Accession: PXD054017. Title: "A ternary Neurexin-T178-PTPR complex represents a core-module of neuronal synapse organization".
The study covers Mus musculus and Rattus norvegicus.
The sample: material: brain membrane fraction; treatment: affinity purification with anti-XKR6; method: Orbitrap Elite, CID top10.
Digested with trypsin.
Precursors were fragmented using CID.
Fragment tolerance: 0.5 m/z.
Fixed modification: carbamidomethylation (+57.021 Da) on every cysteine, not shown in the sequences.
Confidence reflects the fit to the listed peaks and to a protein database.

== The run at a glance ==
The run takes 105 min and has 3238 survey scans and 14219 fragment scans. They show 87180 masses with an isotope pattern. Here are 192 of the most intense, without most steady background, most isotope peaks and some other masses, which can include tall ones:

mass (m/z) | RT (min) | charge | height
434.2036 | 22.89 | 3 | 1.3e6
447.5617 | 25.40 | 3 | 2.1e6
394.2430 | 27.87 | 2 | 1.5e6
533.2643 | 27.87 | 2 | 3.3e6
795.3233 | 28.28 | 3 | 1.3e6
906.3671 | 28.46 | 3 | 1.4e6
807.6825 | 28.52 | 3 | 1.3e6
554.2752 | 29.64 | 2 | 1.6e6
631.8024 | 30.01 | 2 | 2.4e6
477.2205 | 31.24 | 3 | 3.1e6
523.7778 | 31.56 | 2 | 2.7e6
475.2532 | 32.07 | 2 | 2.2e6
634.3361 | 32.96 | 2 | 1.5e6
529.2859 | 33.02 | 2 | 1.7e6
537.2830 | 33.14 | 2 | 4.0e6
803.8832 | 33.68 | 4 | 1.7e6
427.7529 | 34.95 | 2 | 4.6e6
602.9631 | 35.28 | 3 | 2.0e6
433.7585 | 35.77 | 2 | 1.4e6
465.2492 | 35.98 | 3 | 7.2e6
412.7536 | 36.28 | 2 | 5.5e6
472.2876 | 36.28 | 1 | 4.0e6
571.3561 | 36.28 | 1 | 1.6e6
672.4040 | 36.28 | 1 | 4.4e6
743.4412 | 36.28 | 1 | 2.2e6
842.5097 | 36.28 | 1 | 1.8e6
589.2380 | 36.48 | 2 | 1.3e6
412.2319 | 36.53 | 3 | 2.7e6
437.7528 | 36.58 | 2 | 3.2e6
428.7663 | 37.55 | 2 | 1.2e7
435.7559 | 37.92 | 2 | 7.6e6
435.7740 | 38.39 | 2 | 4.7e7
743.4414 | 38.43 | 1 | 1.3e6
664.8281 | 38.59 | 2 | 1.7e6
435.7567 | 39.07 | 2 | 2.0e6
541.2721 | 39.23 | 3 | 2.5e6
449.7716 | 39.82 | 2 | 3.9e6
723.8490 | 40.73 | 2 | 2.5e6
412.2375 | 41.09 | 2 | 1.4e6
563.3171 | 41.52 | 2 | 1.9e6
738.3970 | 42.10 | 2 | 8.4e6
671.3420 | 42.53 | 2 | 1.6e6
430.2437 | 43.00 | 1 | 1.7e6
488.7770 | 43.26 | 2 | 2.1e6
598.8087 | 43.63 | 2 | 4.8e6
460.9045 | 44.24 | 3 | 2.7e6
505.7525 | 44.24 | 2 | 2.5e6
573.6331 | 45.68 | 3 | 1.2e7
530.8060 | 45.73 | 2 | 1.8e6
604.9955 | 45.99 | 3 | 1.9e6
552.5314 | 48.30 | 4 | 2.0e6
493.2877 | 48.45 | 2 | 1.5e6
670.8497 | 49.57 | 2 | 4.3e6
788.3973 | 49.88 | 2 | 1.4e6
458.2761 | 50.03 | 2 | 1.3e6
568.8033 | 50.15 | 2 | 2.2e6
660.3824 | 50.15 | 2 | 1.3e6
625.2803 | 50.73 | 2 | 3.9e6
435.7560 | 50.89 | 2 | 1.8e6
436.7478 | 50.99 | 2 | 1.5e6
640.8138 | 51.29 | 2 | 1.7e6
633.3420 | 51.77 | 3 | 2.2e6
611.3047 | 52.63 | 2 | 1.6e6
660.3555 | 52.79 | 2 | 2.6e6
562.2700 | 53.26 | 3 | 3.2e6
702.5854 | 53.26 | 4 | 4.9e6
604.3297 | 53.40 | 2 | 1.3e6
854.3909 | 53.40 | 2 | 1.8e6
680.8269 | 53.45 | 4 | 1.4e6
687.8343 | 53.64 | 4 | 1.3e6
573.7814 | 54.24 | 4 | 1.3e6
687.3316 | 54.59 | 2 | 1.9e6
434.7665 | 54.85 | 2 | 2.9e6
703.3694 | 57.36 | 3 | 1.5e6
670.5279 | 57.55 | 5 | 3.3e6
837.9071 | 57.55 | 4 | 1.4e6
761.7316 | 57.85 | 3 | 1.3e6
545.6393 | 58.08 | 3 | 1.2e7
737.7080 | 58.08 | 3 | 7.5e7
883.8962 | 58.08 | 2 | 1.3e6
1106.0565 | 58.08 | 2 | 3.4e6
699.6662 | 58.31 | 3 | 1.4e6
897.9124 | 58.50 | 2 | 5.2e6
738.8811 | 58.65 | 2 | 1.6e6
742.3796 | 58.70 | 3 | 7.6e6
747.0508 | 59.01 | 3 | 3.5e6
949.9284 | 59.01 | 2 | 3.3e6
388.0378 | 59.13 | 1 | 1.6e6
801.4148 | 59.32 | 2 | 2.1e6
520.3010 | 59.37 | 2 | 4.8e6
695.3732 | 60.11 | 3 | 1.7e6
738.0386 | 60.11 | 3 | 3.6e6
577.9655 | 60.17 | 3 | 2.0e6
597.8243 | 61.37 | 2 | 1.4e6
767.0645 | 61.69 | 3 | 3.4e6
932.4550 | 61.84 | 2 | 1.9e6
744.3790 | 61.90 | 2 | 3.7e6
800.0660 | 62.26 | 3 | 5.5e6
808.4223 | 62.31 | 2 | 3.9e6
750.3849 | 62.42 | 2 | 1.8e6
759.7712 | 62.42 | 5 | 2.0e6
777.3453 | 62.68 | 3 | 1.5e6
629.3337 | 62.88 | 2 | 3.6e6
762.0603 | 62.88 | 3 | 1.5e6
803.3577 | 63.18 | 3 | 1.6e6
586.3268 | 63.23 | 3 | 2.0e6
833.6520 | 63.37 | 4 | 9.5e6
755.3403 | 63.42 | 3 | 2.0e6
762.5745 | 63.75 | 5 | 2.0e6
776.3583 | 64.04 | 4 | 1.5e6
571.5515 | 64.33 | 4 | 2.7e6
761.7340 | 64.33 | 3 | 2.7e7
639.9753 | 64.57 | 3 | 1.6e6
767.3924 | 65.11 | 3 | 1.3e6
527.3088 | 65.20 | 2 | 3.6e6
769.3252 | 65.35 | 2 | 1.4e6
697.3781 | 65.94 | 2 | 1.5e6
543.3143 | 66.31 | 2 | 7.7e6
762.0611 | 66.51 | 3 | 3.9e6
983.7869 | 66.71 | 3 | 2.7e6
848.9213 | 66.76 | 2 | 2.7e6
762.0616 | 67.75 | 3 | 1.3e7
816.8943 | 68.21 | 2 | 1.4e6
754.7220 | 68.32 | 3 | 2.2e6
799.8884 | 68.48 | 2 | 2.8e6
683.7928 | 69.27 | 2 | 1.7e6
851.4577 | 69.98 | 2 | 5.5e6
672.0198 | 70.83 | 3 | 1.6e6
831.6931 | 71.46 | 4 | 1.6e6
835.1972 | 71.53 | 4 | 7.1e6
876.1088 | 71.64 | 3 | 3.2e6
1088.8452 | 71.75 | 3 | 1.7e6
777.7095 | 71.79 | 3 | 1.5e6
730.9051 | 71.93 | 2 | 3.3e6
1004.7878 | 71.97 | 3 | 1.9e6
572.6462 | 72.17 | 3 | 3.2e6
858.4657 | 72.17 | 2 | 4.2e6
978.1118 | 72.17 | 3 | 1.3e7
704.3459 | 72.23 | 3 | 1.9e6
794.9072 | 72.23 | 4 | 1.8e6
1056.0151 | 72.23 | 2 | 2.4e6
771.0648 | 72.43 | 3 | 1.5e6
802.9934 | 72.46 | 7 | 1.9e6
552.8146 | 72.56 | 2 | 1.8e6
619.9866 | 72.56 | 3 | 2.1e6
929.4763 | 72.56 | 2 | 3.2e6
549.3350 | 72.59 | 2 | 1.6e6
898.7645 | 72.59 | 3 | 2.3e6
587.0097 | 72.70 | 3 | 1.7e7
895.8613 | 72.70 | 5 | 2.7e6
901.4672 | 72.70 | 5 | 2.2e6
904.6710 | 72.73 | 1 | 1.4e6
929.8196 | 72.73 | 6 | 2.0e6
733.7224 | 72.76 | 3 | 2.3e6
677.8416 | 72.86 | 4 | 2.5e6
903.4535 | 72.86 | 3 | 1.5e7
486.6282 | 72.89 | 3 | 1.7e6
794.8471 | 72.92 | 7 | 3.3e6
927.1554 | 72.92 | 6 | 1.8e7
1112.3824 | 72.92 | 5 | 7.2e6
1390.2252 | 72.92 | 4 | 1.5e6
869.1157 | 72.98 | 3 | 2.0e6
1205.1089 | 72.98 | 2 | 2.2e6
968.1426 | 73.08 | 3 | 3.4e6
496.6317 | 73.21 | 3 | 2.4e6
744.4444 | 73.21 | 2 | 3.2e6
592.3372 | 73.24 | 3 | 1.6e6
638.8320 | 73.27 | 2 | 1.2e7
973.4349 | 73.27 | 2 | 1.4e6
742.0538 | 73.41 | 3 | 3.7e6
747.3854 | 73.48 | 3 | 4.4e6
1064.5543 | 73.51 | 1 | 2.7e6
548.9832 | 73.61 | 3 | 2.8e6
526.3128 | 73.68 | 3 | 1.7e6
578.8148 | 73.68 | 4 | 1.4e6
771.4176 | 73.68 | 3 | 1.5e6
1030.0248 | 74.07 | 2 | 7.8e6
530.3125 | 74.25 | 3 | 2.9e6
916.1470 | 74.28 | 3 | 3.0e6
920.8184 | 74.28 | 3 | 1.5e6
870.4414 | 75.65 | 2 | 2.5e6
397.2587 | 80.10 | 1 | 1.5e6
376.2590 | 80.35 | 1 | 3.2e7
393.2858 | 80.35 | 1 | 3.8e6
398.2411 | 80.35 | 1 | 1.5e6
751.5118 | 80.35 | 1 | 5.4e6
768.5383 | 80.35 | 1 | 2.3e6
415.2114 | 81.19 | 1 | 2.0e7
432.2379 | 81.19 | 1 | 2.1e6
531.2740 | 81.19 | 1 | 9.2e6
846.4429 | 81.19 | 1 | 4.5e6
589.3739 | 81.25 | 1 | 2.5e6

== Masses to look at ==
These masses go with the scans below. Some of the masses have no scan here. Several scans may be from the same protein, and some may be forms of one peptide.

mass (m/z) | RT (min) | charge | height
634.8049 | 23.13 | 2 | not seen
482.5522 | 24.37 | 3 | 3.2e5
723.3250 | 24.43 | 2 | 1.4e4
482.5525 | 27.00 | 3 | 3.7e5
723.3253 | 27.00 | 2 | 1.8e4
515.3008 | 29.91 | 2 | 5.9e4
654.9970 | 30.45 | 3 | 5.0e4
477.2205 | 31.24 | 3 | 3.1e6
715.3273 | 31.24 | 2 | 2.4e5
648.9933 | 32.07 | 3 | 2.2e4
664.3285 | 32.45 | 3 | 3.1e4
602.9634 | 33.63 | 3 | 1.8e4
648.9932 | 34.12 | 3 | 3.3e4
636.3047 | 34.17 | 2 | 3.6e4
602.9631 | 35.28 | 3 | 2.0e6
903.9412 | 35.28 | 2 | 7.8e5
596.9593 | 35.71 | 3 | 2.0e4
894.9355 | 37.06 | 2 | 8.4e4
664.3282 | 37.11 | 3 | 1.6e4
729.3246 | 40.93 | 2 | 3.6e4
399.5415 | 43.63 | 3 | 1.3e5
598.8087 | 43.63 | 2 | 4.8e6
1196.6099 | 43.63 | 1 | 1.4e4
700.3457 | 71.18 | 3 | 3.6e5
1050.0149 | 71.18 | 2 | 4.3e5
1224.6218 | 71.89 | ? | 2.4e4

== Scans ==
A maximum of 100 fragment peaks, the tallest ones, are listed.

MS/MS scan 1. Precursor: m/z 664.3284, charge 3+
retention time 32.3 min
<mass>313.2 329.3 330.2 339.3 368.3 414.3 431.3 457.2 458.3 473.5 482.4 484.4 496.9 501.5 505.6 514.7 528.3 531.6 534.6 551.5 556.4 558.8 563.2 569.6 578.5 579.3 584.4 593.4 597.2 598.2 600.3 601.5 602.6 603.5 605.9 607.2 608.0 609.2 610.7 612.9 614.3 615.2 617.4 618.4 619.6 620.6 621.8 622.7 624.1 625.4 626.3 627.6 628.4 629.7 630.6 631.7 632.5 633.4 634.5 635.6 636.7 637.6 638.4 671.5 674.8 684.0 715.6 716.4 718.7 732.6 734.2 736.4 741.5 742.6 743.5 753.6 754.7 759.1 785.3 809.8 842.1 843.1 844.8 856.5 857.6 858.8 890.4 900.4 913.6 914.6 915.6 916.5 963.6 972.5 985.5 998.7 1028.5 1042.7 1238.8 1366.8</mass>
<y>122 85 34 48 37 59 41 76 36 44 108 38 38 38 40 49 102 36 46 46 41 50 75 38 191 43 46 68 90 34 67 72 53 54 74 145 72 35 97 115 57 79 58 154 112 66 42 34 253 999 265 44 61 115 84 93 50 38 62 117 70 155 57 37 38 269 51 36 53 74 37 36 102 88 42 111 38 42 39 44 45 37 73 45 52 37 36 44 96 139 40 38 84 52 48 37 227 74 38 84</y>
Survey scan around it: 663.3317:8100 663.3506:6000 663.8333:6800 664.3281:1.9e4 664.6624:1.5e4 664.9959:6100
Peptide: RS[+27.9949]AAAADGGDQPLQPPGAAGR
Certainty: tentative
Could also be: [+27.9949]-RSAAAADGGDQPLQPPGAAGR (speculative)
The doubt is over which residue is modified.
Source protein: XK-related protein 6 (Xkr6, E9Q6C8, Mus musculus), if the peptide is right
Fragments explained for the first candidate:
y5+	431.3
y6+	528.3
y7+	625.4
y7++	313.2
y8+	753.6
y10+	963.6
y10++	482.4
b6+	556.4
b9+	785.3
b11+	1028.5
b13+	1238.8
b14+	1366.8
b14++	684.0
b13-H2O++	610.7
y7+ iso1	626.3
y8+ iso1	754.7

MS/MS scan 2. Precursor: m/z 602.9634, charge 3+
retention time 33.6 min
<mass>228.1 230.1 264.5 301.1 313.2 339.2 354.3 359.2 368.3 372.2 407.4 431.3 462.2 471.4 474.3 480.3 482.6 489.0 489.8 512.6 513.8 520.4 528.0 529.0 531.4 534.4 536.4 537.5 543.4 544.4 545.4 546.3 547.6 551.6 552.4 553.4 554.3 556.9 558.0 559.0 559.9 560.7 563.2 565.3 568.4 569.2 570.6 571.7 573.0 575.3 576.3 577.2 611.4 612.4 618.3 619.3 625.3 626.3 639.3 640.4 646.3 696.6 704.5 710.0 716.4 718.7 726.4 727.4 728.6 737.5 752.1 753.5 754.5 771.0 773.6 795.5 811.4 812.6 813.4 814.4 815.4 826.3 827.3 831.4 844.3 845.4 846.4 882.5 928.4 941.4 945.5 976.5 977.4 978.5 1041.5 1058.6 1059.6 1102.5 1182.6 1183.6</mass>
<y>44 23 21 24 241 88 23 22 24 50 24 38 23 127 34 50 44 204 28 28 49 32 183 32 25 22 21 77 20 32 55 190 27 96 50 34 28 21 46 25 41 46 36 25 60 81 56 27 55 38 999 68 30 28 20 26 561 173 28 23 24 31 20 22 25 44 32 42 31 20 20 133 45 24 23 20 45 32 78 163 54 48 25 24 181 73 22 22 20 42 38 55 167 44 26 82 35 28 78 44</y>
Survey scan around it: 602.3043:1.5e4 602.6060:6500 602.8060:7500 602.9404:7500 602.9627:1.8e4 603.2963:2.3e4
Peptide: SAAAADGGDQPLQPPGAAGR
Certainty: firm
Source protein: XK-related protein 6 (Xkr6, E9Q6C8, Mus musculus)
Peaks accounted for:
y5+	431.3
y7+	625.3
y7++	313.2
y8+	753.5
y11++	546.3
b3+	230.1
b4+	301.1
b5+	372.2
b7+	544.4
b9+	716.4
b10+	844.3
b11+	941.4
b11++	471.4
b12++	528.0
b13+	1182.6
y7+ iso1	626.3
y8+ iso1	754.5
b10+ iso1	845.4
b13+ iso1	1183.6

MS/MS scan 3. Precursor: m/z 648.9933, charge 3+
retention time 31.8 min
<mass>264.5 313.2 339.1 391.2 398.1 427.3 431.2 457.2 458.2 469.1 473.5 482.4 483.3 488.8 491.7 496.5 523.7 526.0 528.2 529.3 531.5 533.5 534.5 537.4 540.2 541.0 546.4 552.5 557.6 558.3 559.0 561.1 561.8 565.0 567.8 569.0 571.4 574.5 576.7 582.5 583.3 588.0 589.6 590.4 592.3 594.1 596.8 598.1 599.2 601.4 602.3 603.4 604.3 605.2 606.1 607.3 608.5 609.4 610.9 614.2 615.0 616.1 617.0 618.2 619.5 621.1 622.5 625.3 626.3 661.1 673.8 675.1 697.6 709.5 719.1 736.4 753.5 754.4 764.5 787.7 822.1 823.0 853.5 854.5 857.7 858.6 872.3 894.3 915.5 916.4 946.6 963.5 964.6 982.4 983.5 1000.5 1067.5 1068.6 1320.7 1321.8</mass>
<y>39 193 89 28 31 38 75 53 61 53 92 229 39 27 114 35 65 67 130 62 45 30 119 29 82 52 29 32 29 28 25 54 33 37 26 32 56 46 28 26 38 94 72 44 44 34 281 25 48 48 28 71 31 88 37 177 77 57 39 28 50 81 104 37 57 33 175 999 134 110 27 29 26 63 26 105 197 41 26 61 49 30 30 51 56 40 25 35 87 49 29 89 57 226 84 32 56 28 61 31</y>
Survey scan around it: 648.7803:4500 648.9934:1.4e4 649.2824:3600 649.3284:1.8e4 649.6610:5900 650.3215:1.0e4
Compared with scan 2, the neutral mass is about 138.09 Da heavier. The peaks in common include that scan's y5+, y7+, y8+ and y11++. Shifted by that mass, divided by the ion's charge: scan 2's b9+ to 854.5 (b10+ here), b10+ to 982.4 (b11+ here), b11++ to 540.2 (b12++ here), b12++ to 596.8 (b13++ here), b13+ to 1320.7 (b14+ here).
Peptide: RSAAAADGGD[-18.0106]QPLQPPGAAGR
Certainty: fair
Could also be: RSAAAAD[-18.0106]GGDQPLQPPGAAGR (speculative)
The doubt is over which residue is modified.
Source protein: XK-related protein 6 (Xkr6, E9Q6C8, Mus musculus), if the peptide is right
Fragments explained for the first candidate:
y5+	431.2
y7+	625.3
y8+	753.5
y10+	963.5
y10++	482.4
y11++	546.4
b5+	457.2
b10+	854.5
b11+	982.4
b11++	491.7
b12++	540.2
b13++	596.8
b14+	1320.7
b14++	661.1
y7-H2O+	607.3
b13-H2O++	588.0
y7++ or b7-H2O++	313.2
y6+ or b6+	528.2
y7-H2O+ iso1	608.5
y8+ iso1	754.4
y10+ iso1	964.6
b11+ iso1	983.5
b14+ iso1	1321.8

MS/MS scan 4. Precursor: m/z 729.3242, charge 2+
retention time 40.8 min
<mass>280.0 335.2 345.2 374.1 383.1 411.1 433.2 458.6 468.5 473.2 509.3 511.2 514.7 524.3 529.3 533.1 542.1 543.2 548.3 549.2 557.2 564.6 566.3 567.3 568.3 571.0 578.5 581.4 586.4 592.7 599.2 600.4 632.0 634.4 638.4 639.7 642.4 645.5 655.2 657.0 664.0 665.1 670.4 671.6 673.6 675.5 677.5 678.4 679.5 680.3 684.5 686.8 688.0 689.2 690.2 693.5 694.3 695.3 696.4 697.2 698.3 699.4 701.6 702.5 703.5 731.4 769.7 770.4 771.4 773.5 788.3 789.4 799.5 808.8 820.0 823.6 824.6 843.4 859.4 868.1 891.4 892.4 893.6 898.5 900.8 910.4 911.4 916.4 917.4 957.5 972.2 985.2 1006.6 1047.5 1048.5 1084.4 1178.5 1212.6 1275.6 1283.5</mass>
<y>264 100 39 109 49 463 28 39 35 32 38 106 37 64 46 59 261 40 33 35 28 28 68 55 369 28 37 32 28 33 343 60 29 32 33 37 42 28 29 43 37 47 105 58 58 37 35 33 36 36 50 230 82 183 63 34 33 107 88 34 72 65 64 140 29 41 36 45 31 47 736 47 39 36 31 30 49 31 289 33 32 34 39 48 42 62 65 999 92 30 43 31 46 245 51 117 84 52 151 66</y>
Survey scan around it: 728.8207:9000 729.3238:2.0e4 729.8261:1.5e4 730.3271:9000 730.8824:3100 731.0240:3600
Peptide: [+27.9949]-GPPMMGAGYGHGAAR
Certainty: good
Source protein: XK-related protein 6 (Xkr6, E9Q6C8, Mus musculus)
Peaks accounted for:
y4+	374.1
y5+	511.2
y6+	568.3
y7+	731.4
y8+	788.3
y9+	859.4
y10+	916.4
y11+	1047.5
y12+	1178.5
y13+	1275.6
y14++	686.8
b3+	280.0
b4+	411.1
b5+	542.1
b6+	599.2
b7+	670.4
b11+	1084.4
b13+	1212.6
b14+	1283.5
a4+	383.1
b5+ iso1	543.2
b6+ iso1	600.4
y8+ iso1	789.4
y10+ iso1	917.4
y11+ iso1	1048.5

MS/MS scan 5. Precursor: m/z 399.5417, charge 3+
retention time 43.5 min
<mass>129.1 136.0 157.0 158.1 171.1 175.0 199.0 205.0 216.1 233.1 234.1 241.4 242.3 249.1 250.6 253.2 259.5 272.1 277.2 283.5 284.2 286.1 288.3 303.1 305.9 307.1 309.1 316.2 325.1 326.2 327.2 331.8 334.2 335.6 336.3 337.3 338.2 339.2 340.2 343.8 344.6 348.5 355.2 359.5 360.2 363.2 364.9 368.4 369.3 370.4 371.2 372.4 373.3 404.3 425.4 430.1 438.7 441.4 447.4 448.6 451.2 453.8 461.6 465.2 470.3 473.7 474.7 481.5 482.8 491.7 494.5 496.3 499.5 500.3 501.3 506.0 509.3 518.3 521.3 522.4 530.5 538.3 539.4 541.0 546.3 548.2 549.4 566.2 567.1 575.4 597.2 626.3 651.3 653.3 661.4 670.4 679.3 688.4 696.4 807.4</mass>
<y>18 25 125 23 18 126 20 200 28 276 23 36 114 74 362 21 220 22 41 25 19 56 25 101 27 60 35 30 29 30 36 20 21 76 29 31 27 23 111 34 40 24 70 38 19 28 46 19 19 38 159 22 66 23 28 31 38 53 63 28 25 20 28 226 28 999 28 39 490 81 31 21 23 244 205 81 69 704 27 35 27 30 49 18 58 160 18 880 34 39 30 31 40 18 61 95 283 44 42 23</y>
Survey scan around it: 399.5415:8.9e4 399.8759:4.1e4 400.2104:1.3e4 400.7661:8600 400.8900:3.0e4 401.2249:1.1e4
Peptide: TMYLGIQSQR
Certainty: firm
Source protein: XK-related protein 6 (Xkr6, E9Q6C8, Mus musculus)
Peaks accounted for:
y1+	175.0
y2+	303.1
y4+	518.3
y4++	259.5
y6+	688.4
y8++	482.8
b2+	233.1
b4+	509.3
b5+	566.2
b6+	679.3
b6++	340.2
b7+	807.4
y1-H2O+	157.0
y4-H2O+	500.3
y6-H2O+	670.4
y8-H2O++	473.7
a2+	205.0
y9++ or b5-H2O+	548.2
Imm-Y	136.0
b5+ iso1	567.1

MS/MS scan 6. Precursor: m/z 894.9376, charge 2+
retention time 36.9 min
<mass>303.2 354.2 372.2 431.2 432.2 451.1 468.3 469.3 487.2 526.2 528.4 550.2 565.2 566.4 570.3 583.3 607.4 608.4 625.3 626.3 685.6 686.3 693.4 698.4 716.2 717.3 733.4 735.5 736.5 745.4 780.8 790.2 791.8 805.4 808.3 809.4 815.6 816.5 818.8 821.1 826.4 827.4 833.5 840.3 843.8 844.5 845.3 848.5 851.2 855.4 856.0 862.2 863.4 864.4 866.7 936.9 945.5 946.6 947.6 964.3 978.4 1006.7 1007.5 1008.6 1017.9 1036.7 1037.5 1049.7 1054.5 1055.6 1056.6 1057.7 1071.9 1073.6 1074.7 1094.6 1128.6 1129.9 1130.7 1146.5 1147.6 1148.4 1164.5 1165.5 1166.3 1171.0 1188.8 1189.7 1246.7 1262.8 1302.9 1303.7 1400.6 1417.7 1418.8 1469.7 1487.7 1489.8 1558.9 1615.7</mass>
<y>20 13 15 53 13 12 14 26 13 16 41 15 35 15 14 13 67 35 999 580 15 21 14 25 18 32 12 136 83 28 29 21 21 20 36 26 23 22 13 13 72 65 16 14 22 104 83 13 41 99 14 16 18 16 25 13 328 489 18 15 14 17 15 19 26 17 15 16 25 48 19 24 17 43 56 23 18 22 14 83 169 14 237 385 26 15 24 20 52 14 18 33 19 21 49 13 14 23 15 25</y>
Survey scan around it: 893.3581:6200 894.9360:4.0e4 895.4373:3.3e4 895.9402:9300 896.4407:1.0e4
Peptide: unassigned

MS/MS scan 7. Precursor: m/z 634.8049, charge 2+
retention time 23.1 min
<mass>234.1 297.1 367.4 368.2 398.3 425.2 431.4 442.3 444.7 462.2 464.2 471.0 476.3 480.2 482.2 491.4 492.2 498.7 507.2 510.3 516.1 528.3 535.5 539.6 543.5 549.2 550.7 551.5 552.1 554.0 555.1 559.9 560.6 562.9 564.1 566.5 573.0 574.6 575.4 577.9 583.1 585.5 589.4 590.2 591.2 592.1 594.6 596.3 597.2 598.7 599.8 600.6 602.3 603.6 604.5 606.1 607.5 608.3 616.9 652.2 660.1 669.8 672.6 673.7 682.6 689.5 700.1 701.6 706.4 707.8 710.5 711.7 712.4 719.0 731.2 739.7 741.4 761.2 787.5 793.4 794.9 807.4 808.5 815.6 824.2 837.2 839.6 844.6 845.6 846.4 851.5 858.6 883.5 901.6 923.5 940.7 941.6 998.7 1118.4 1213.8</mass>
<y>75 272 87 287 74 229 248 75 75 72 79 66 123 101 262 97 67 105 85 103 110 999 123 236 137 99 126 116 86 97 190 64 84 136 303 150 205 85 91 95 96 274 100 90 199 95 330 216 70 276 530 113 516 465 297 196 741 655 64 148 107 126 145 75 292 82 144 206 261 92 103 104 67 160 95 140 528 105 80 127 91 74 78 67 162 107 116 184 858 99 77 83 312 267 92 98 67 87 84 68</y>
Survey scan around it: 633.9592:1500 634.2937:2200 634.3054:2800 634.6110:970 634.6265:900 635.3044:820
Peptide: [+27.9949]-GGPGAGGSATPGAQR
Certainty: good
Source protein: XK-related protein 6 (Xkr6, E9Q6C8, Mus musculus)
Peaks accounted for:
y4+	431.4
y5+	528.3
y8+	787.5
y10+	901.6
y13++	564.1
b4+	297.1
b5+	368.2
b6+	425.2
b7+	482.2
b10+	741.4
y10-H2O++	442.3
b7-H2O+	464.2

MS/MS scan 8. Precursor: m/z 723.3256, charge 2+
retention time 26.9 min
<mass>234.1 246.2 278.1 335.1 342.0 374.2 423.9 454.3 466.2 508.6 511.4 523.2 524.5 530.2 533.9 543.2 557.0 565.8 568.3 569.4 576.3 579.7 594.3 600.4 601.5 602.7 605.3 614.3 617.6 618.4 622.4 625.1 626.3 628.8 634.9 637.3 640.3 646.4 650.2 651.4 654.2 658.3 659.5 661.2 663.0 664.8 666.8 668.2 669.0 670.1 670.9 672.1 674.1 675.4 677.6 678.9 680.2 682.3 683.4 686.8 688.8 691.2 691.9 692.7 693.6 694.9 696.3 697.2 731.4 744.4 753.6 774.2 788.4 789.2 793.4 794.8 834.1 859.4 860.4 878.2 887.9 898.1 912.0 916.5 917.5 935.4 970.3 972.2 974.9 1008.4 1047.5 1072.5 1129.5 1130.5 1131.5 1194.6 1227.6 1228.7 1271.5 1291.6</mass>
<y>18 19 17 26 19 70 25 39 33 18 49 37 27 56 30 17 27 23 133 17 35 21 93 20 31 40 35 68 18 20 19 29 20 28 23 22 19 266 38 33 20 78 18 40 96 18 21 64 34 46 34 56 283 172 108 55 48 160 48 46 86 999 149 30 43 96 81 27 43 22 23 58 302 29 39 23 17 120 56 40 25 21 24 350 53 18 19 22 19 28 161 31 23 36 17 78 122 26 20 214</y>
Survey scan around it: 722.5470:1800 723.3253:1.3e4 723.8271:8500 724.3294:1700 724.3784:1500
Against scan 4, the neutral mass is about 12.00 Da lighter. Recurring here: scan 4's y4+, y5+, y6+, y7+, y8+, y9+, y10+ and y11+. Shifted by that mass: scan 4's b5+ to 530.2, b7+ to 658.3, b11+ to 1072.5, b14+ to 1271.5.
Peptide: GPPM[+15.9949]MGAGYGHGAAR
Certainty: good
Source protein: XK-related protein 6 (Xkr6, E9Q6C8, Mus musculus)
Peaks accounted for:
y2+	246.2
y4+	374.2
y5+	511.4
y6+	568.3
y7+	731.4
y8+	788.4
y9+	859.4
y10+	916.5
y11+	1047.5
y12+	1194.6
y13+	1291.6
y13++	646.4
y14++	694.9
b5+	530.2
b7+	658.3
b10+	935.4
b11+	1072.5
b12+	1129.5
b14+	1271.5
b7-H2O+	640.3
y6+ iso1	569.4
y8+ iso1	789.2

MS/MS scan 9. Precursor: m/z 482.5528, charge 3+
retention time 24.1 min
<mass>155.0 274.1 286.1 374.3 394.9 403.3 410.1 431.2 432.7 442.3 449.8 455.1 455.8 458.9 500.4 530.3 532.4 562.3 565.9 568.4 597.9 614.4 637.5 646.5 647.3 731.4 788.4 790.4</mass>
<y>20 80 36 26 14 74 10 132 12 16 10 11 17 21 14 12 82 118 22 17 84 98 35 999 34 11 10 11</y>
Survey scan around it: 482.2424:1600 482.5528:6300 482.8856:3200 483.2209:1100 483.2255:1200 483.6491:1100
The same neutral mass as scan 8, in a different charge state, but 3 min earlier. A modification may sit on another residue here, which would move the fragments between the two sites. The peaks in common include that scan's b5+, y4+, y6+, y7+, y8+ and y13++.
Peptide: GPPMM[+15.9949]GAGYGHGAAR
Certainty: good
Could also be: GPPM[+15.9949]MGAGYGHGAAR (speculative)
The doubt is over which residue is modified.
Source protein: XK-related protein 6 (Xkr6, E9Q6C8, Mus musculus)
Fragments explained for the first candidate:
y4+	374.3
y6+	568.4
y7+	731.4
y8+	788.4
y10++	458.9
y11++	532.4
y12++	597.9
y13++	646.5
b2+	155.0
b5+	530.3
y13-H2O++	637.5

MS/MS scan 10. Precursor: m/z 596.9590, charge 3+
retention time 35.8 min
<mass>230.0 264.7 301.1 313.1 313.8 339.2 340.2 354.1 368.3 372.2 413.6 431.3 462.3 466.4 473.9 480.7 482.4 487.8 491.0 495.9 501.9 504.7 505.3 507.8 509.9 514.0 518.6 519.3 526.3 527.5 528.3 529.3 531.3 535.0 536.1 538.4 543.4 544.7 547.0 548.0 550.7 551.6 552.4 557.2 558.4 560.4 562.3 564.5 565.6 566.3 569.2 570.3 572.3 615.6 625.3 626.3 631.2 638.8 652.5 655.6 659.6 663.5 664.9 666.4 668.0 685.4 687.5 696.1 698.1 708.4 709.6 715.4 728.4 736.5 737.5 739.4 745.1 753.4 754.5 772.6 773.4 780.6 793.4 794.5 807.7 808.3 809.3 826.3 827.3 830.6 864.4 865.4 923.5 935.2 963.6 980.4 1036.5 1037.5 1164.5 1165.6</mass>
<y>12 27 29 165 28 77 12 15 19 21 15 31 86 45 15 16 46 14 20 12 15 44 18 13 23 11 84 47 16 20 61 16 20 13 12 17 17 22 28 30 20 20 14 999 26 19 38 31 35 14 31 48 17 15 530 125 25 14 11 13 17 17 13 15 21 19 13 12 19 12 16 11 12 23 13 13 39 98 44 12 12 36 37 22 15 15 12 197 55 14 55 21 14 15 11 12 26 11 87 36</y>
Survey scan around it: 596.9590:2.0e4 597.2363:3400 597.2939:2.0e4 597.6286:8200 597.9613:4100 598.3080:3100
Relative to scan 2, the neutral mass is about 18.01 Da lighter. Recurring here: that scan's b4+, b5+, y5+, y7+, y7++ and y8+. Shifted by that mass, divided by the ion's charge: scan 2's b10+ to 826.3, b11++ to 462.3, b12++ to 518.6, b13+ to 1164.5.
Peptide: SAAAAD[-18.0106]GGDQPLQPPGAAGR
Certainty: tentative
Could also be: SAAAADGGD[-18.0106]QPLQPPGAAGR (speculative)
The doubt is over which residue is modified.
Source protein: XK-related protein 6 (Xkr6, E9Q6C8, Mus musculus)
Fragments explained for the first candidate:
y5+	431.3
y6+	528.3
y6++	264.7
y7+	625.3
y7++	313.1
y8+	753.4
y10++	482.4
y17++	780.6
b4+	301.1
b5+	372.2
b10+	826.3
b11++	462.3
b12+	1036.5
b12++	518.6
b13+	1164.5
y6+ iso1	529.3
y7+ iso1	626.3
y8+ iso1	754.5
b10+ iso1	827.3
b12+ iso1	1037.5
b13+ iso1	1165.6

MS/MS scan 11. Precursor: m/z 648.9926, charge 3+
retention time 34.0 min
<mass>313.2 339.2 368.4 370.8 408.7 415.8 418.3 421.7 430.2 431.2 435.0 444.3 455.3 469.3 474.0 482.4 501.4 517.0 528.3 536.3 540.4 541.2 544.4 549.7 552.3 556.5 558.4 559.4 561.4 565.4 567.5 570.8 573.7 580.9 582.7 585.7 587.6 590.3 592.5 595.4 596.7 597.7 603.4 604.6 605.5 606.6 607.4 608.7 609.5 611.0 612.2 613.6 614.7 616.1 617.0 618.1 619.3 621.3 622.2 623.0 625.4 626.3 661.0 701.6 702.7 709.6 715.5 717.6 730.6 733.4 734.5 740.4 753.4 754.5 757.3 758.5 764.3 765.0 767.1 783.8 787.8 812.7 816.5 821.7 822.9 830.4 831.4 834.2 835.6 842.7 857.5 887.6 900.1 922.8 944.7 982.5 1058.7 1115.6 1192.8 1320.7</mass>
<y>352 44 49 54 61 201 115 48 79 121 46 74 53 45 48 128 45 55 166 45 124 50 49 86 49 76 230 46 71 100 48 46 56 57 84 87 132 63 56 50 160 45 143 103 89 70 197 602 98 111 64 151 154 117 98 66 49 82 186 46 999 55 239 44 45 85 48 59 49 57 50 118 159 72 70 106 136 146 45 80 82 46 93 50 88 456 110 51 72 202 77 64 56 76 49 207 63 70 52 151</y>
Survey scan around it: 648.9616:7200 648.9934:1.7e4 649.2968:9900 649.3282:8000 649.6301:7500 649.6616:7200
Compared with scan 2, the neutral mass is about 138.09 Da heavier. Recurring here: scan 2's y5+, y7+, y7++ and y8+. Shifted by that mass, divided by the ion's charge: scan 2's b10+ to 982.5 (b11+ here), b11++ to 540.4 (b12++ here), b12++ to 596.7 (b13++ here), b13+ to 1320.7 (b14+ here).
Peptide: RSAAAADGGD[-18.0106]QPLQPPGAAGR
Certainty: fair
Source protein: XK-related protein 6 (Xkr6, E9Q6C8, Mus musculus), if the peptide is right
Peaks accounted for:
y5+	431.2
y7+	625.4
y7++	313.2
y8+	753.4
y10++	482.4
b11+	982.5
b12++	540.4
b13++	596.7
b14+	1320.7
b14++	661.0
b19++	857.5
y7-H2O+	607.4
b9-NH3+	740.4
y6+ or b6+	528.3
y15++ or b15++	709.6
y8+ iso1	754.5

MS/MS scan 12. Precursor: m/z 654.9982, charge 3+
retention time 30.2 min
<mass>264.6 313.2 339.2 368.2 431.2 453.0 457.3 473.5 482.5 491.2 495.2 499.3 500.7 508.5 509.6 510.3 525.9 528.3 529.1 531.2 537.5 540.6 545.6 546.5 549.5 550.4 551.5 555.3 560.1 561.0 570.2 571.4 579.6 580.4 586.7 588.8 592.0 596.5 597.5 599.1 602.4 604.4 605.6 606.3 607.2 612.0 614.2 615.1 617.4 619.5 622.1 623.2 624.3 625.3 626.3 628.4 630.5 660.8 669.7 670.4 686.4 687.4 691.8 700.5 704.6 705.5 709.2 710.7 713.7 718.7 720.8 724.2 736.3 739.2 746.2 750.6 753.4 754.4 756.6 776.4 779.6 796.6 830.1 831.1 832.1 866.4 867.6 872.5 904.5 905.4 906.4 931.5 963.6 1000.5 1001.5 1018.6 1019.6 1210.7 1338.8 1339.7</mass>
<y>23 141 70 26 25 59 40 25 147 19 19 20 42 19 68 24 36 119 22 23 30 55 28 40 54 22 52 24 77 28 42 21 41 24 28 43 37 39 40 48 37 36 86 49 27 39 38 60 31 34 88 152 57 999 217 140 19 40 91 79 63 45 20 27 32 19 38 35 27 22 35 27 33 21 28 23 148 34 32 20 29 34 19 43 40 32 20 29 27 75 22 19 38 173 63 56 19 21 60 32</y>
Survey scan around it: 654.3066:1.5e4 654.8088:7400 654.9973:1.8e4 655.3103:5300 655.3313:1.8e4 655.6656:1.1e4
Compared with scan 2, this peptide measures about 156.10 Da heavier. Shared peaks include scan 2's y5+, y7+ and y8+. Moved by the same mass, divided by the ion's charge: scan 2's b4+ to 457.3 (b5+ here), b9+ to 872.5 (b10+ here), b10+ to 1000.5 (b11+ here), b12++ to 605.6 (b13++ here), b13+ to 1338.8 (b14+ here).
Peptide: RSAAAADGGDQPLQPPGAAGR
Certainty: firm
Source protein: XK-related protein 6 (Xkr6, E9Q6C8, Mus musculus)
Peaks accounted for:
y5+	431.2
y7+	625.3
y8+	753.4
y10+	963.6
y10++	482.5
b5+	457.3
b10+	872.5
b11+	1000.5
b11++	500.7
b13+	1210.7
b13++	605.6
b14+	1338.8
b14++	669.7
y7++ or b7-H2O++	313.2
y6+ or b6+	528.3
y8+ iso1	754.4
b11+ iso1	1001.5
b14+ iso1	1339.7

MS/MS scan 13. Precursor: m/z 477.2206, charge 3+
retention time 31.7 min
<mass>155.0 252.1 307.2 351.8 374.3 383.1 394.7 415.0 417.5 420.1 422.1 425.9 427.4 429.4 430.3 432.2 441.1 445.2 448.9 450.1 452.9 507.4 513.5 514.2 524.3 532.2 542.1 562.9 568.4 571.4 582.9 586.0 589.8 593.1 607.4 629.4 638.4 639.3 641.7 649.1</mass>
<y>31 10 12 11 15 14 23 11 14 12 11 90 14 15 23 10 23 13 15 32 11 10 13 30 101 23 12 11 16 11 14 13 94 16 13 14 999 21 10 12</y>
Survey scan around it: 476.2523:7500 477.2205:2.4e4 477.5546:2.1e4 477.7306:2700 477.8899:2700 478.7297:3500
Relative to scan 9, the neutral mass is about 16.00 Da lighter. Shared peaks include that scan's b2+. Moved by the same mass, divided by the ion's charge: scan 9's b5+ to 514.2, y11++ to 524.3, y12++ to 589.8, y13++ to 638.4.
Peptide: GPPMMGAGYGHGAAR
Certainty: firm
Source protein: XK-related protein 6 (Xkr6, E9Q6C8, Mus musculus)
Peaks accounted for:
y8++	394.7
y9++	430.3
y11++	524.3
y12++	589.8
y13++	638.4
y13+++	425.9
b2+	155.0
b5+	514.2

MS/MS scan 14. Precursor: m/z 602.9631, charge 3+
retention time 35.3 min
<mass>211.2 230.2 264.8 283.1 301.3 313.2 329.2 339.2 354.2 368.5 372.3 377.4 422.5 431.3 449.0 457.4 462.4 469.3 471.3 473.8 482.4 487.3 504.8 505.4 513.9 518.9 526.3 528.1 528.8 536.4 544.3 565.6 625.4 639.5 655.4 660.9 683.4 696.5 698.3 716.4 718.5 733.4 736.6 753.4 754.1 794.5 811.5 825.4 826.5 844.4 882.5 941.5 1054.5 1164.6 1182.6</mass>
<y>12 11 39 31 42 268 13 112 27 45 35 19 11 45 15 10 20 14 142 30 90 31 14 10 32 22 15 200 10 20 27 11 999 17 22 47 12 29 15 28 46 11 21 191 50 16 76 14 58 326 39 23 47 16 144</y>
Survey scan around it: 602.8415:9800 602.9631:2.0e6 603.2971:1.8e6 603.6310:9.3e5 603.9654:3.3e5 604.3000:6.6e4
The same precursor as scan 2, but 2 min later. Recurring here: that scan's b10+, b11+, b11++, b12++, b13+, y5+, y7+ and y7++.
Peptide: SAAAADGGDQPLQPPGAAGR
Certainty: firm
Source protein: XK-related protein 6 (Xkr6, E9Q6C8, Mus musculus)
Peaks accounted for:
y5+	431.3
y6++	264.8
y7+	625.4
y7++	313.2
y10++	482.4
y14++	660.9
y15++	718.5
y16++	754.1
b4+	301.3
b5+	372.3
b6+	487.3
b7+	544.3
b9+	716.4
b10+	844.4
b11+	941.5
b11++	471.3
b12+	1054.5
b12++	528.1
b13+	1182.6
b4-H2O+	283.1
b5-H2O+	354.2
b12-H2O++	518.9

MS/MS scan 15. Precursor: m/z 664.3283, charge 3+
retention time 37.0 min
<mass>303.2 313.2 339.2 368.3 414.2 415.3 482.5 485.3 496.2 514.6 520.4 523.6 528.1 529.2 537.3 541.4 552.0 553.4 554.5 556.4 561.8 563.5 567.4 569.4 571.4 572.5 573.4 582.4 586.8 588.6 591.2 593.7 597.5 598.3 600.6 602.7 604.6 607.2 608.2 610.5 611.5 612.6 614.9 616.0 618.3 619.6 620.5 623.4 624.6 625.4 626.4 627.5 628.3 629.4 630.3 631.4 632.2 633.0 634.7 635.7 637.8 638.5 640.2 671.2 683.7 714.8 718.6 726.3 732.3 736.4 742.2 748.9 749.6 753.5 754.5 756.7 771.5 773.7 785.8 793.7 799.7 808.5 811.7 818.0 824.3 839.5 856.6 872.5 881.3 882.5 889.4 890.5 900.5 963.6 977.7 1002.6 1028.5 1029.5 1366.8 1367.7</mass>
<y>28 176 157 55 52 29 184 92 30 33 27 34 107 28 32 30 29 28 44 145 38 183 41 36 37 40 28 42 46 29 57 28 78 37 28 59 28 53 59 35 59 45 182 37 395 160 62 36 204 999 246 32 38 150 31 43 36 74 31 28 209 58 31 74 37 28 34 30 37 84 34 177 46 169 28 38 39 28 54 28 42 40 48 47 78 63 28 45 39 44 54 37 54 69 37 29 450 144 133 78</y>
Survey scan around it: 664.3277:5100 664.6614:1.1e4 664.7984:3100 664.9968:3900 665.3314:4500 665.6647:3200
Peptide: [+27.9949]-RSAAAADGGDQPLQPPGAAGR
Certainty: tentative
Could also be: RS[+27.9949]AAAADGGDQPLQPPGAAGR (tentative)
The doubt is over which residue is modified.
Source protein: XK-related protein 6 (Xkr6, E9Q6C8, Mus musculus)
Fragments explained for the first candidate:
y3+	303.2
y7+	625.4
y7++	313.2
y8+	753.5
y10+	963.6
y10++	482.5
y15++	718.6
b5+	485.3
b6+	556.4
b10+	900.5
b11+	1028.5
b12++	563.5
b14+	1366.8
y8-NH3+	736.4
y7+ iso1	626.4
y8+ iso1	754.5
b11+ iso1	1029.5
b14+ iso1	1367.7

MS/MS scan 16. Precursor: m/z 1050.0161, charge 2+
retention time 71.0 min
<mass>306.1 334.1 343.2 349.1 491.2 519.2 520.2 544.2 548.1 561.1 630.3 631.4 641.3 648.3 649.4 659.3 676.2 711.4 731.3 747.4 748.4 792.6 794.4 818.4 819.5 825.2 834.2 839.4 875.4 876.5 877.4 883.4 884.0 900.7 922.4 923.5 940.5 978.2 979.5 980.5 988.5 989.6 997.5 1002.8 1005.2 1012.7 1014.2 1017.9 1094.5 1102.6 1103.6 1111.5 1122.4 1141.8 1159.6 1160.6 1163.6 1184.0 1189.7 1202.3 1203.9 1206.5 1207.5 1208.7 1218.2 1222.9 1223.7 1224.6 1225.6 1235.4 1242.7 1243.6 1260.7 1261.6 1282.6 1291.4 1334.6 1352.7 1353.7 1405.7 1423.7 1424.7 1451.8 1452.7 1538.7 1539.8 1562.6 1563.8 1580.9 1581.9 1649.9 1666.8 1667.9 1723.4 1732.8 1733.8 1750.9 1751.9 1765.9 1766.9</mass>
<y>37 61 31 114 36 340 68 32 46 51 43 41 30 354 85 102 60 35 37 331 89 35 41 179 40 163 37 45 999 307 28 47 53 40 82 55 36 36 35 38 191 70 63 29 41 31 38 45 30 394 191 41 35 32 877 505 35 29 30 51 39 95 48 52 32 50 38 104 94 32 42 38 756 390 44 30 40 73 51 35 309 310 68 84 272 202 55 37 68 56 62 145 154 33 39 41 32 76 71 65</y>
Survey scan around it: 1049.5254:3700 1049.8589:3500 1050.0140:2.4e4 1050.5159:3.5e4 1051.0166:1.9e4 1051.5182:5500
Peptide: WFVQDYTGGGLGAVEGLSSR
Certainty: firm
Source protein: XK-related protein 6 (Xkr6, E9Q6C8, Mus musculus)
Peaks accounted for:
y3+	349.1
y5+	519.2
y6+	648.3
y7+	747.4
y8+	818.4
y9+	875.4
y10+	988.5
y12+	1102.6
y13+	1159.6
y14+	1260.7
y15+	1423.7
y16+	1538.7
y17+	1666.8
y18+	1765.9
y18++	883.4
b2+	334.1
b5+	676.2
b6+	839.4
b7+	940.5
b8+	997.5
b10+	1111.5
b11+	1224.6
b13+	1352.7
b15+	1580.9
b17+	1750.9
y6-H2O+	630.3
y14-H2O+	1242.7
y15-H2O+	1405.7
y17-NH3+	1649.9
b4-NH3+	544.2
b5-NH3+	659.3
b7-H2O+	922.4
b8-NH3+	980.5
b10-NH3+	1094.5
b11-H2O+	1206.5
b13-H2O+	1334.6
b17-H2O+	1732.8
a2+	306.1
y5+ iso1	520.2
y6+ iso1	649.4
y7+ iso1	748.4
y8+ iso1	819.5
y9+ iso1	876.5
y10+ iso1	989.6
y12+ iso1	1103.6
y13+ iso1	1160.6
b11+ iso1	1225.6
y14+ iso1	1261.6
b13+ iso1	1353.7
y15+ iso1	1424.7
y16+ iso1	1539.8
b15+ iso1	1581.9
y17+ iso1	1667.9
y18+ iso1	1766.9

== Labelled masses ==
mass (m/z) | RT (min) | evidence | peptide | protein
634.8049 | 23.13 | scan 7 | [+27.9949]-GGPGAGGSATPGAQR | Xkr6
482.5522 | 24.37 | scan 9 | GPPMM[+15.9949]GAGYGHGAAR (site uncertain) | Xkr6
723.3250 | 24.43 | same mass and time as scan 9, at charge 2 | GPPMM[+15.9949]GAGYGHGAAR (site uncertain) | Xkr6
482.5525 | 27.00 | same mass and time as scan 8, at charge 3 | GPPM[+15.9949]MGAGYGHGAAR | Xkr6
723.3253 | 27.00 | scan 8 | GPPM[+15.9949]MGAGYGHGAAR | Xkr6
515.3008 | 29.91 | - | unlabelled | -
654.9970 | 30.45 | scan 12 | RSAAAADGGDQPLQPPGAAGR | Xkr6
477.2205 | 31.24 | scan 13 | GPPMMGAGYGHGAAR | Xkr6
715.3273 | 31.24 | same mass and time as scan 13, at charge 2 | GPPMMGAGYGHGAAR | Xkr6
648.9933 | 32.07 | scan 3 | RSAAAADGGD[-18.0106]QPLQPPGAAGR (uncertain) | Xkr6, if the peptide is right
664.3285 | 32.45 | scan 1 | RS[+27.9949]AAAADGGDQPLQPPGAAGR (only a guess) | Xkr6, if the peptide is right
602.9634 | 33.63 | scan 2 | SAAAADGGDQPLQPPGAAGR | Xkr6
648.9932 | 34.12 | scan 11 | RSAAAADGGD[-18.0106]QPLQPPGAAGR (uncertain) | Xkr6, if the peptide is right
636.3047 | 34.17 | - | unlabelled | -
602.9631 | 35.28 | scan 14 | SAAAADGGDQPLQPPGAAGR | Xkr6
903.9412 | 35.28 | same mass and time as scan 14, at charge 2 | SAAAADGGDQPLQPPGAAGR | Xkr6
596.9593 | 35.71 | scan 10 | SAAAAD[-18.0106]GGDQPLQPPGAAGR (site uncertain) | Xkr6
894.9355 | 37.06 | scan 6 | unlabelled | -
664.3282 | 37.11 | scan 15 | [+27.9949]-RSAAAADGGDQPLQPPGAAGR (site uncertain) | Xkr6
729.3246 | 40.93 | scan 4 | [+27.9949]-GPPMMGAGYGHGAAR | Xkr6
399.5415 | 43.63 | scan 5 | TMYLGIQSQR | Xkr6
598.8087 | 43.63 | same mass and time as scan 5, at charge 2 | TMYLGIQSQR | Xkr6
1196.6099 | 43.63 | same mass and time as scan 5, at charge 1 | TMYLGIQSQR | Xkr6
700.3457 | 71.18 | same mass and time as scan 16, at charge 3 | WFVQDYTGGGLGAVEGLSSR | Xkr6
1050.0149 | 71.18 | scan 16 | WFVQDYTGGGLGAVEGLSSR | Xkr6
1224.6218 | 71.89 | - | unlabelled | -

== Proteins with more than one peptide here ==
- Scans 2, 4, 5, 7, 8, 9, 10, 12, 13, 14, 15 and 16: 6 peptides of XK-related protein 6 (Xkr6, E9Q6C8, Mus musculus). These scans cover residues 82-102, 180-229 and 256-265 of its 638 residues. Scans 1, 3 and 11 may belong here too.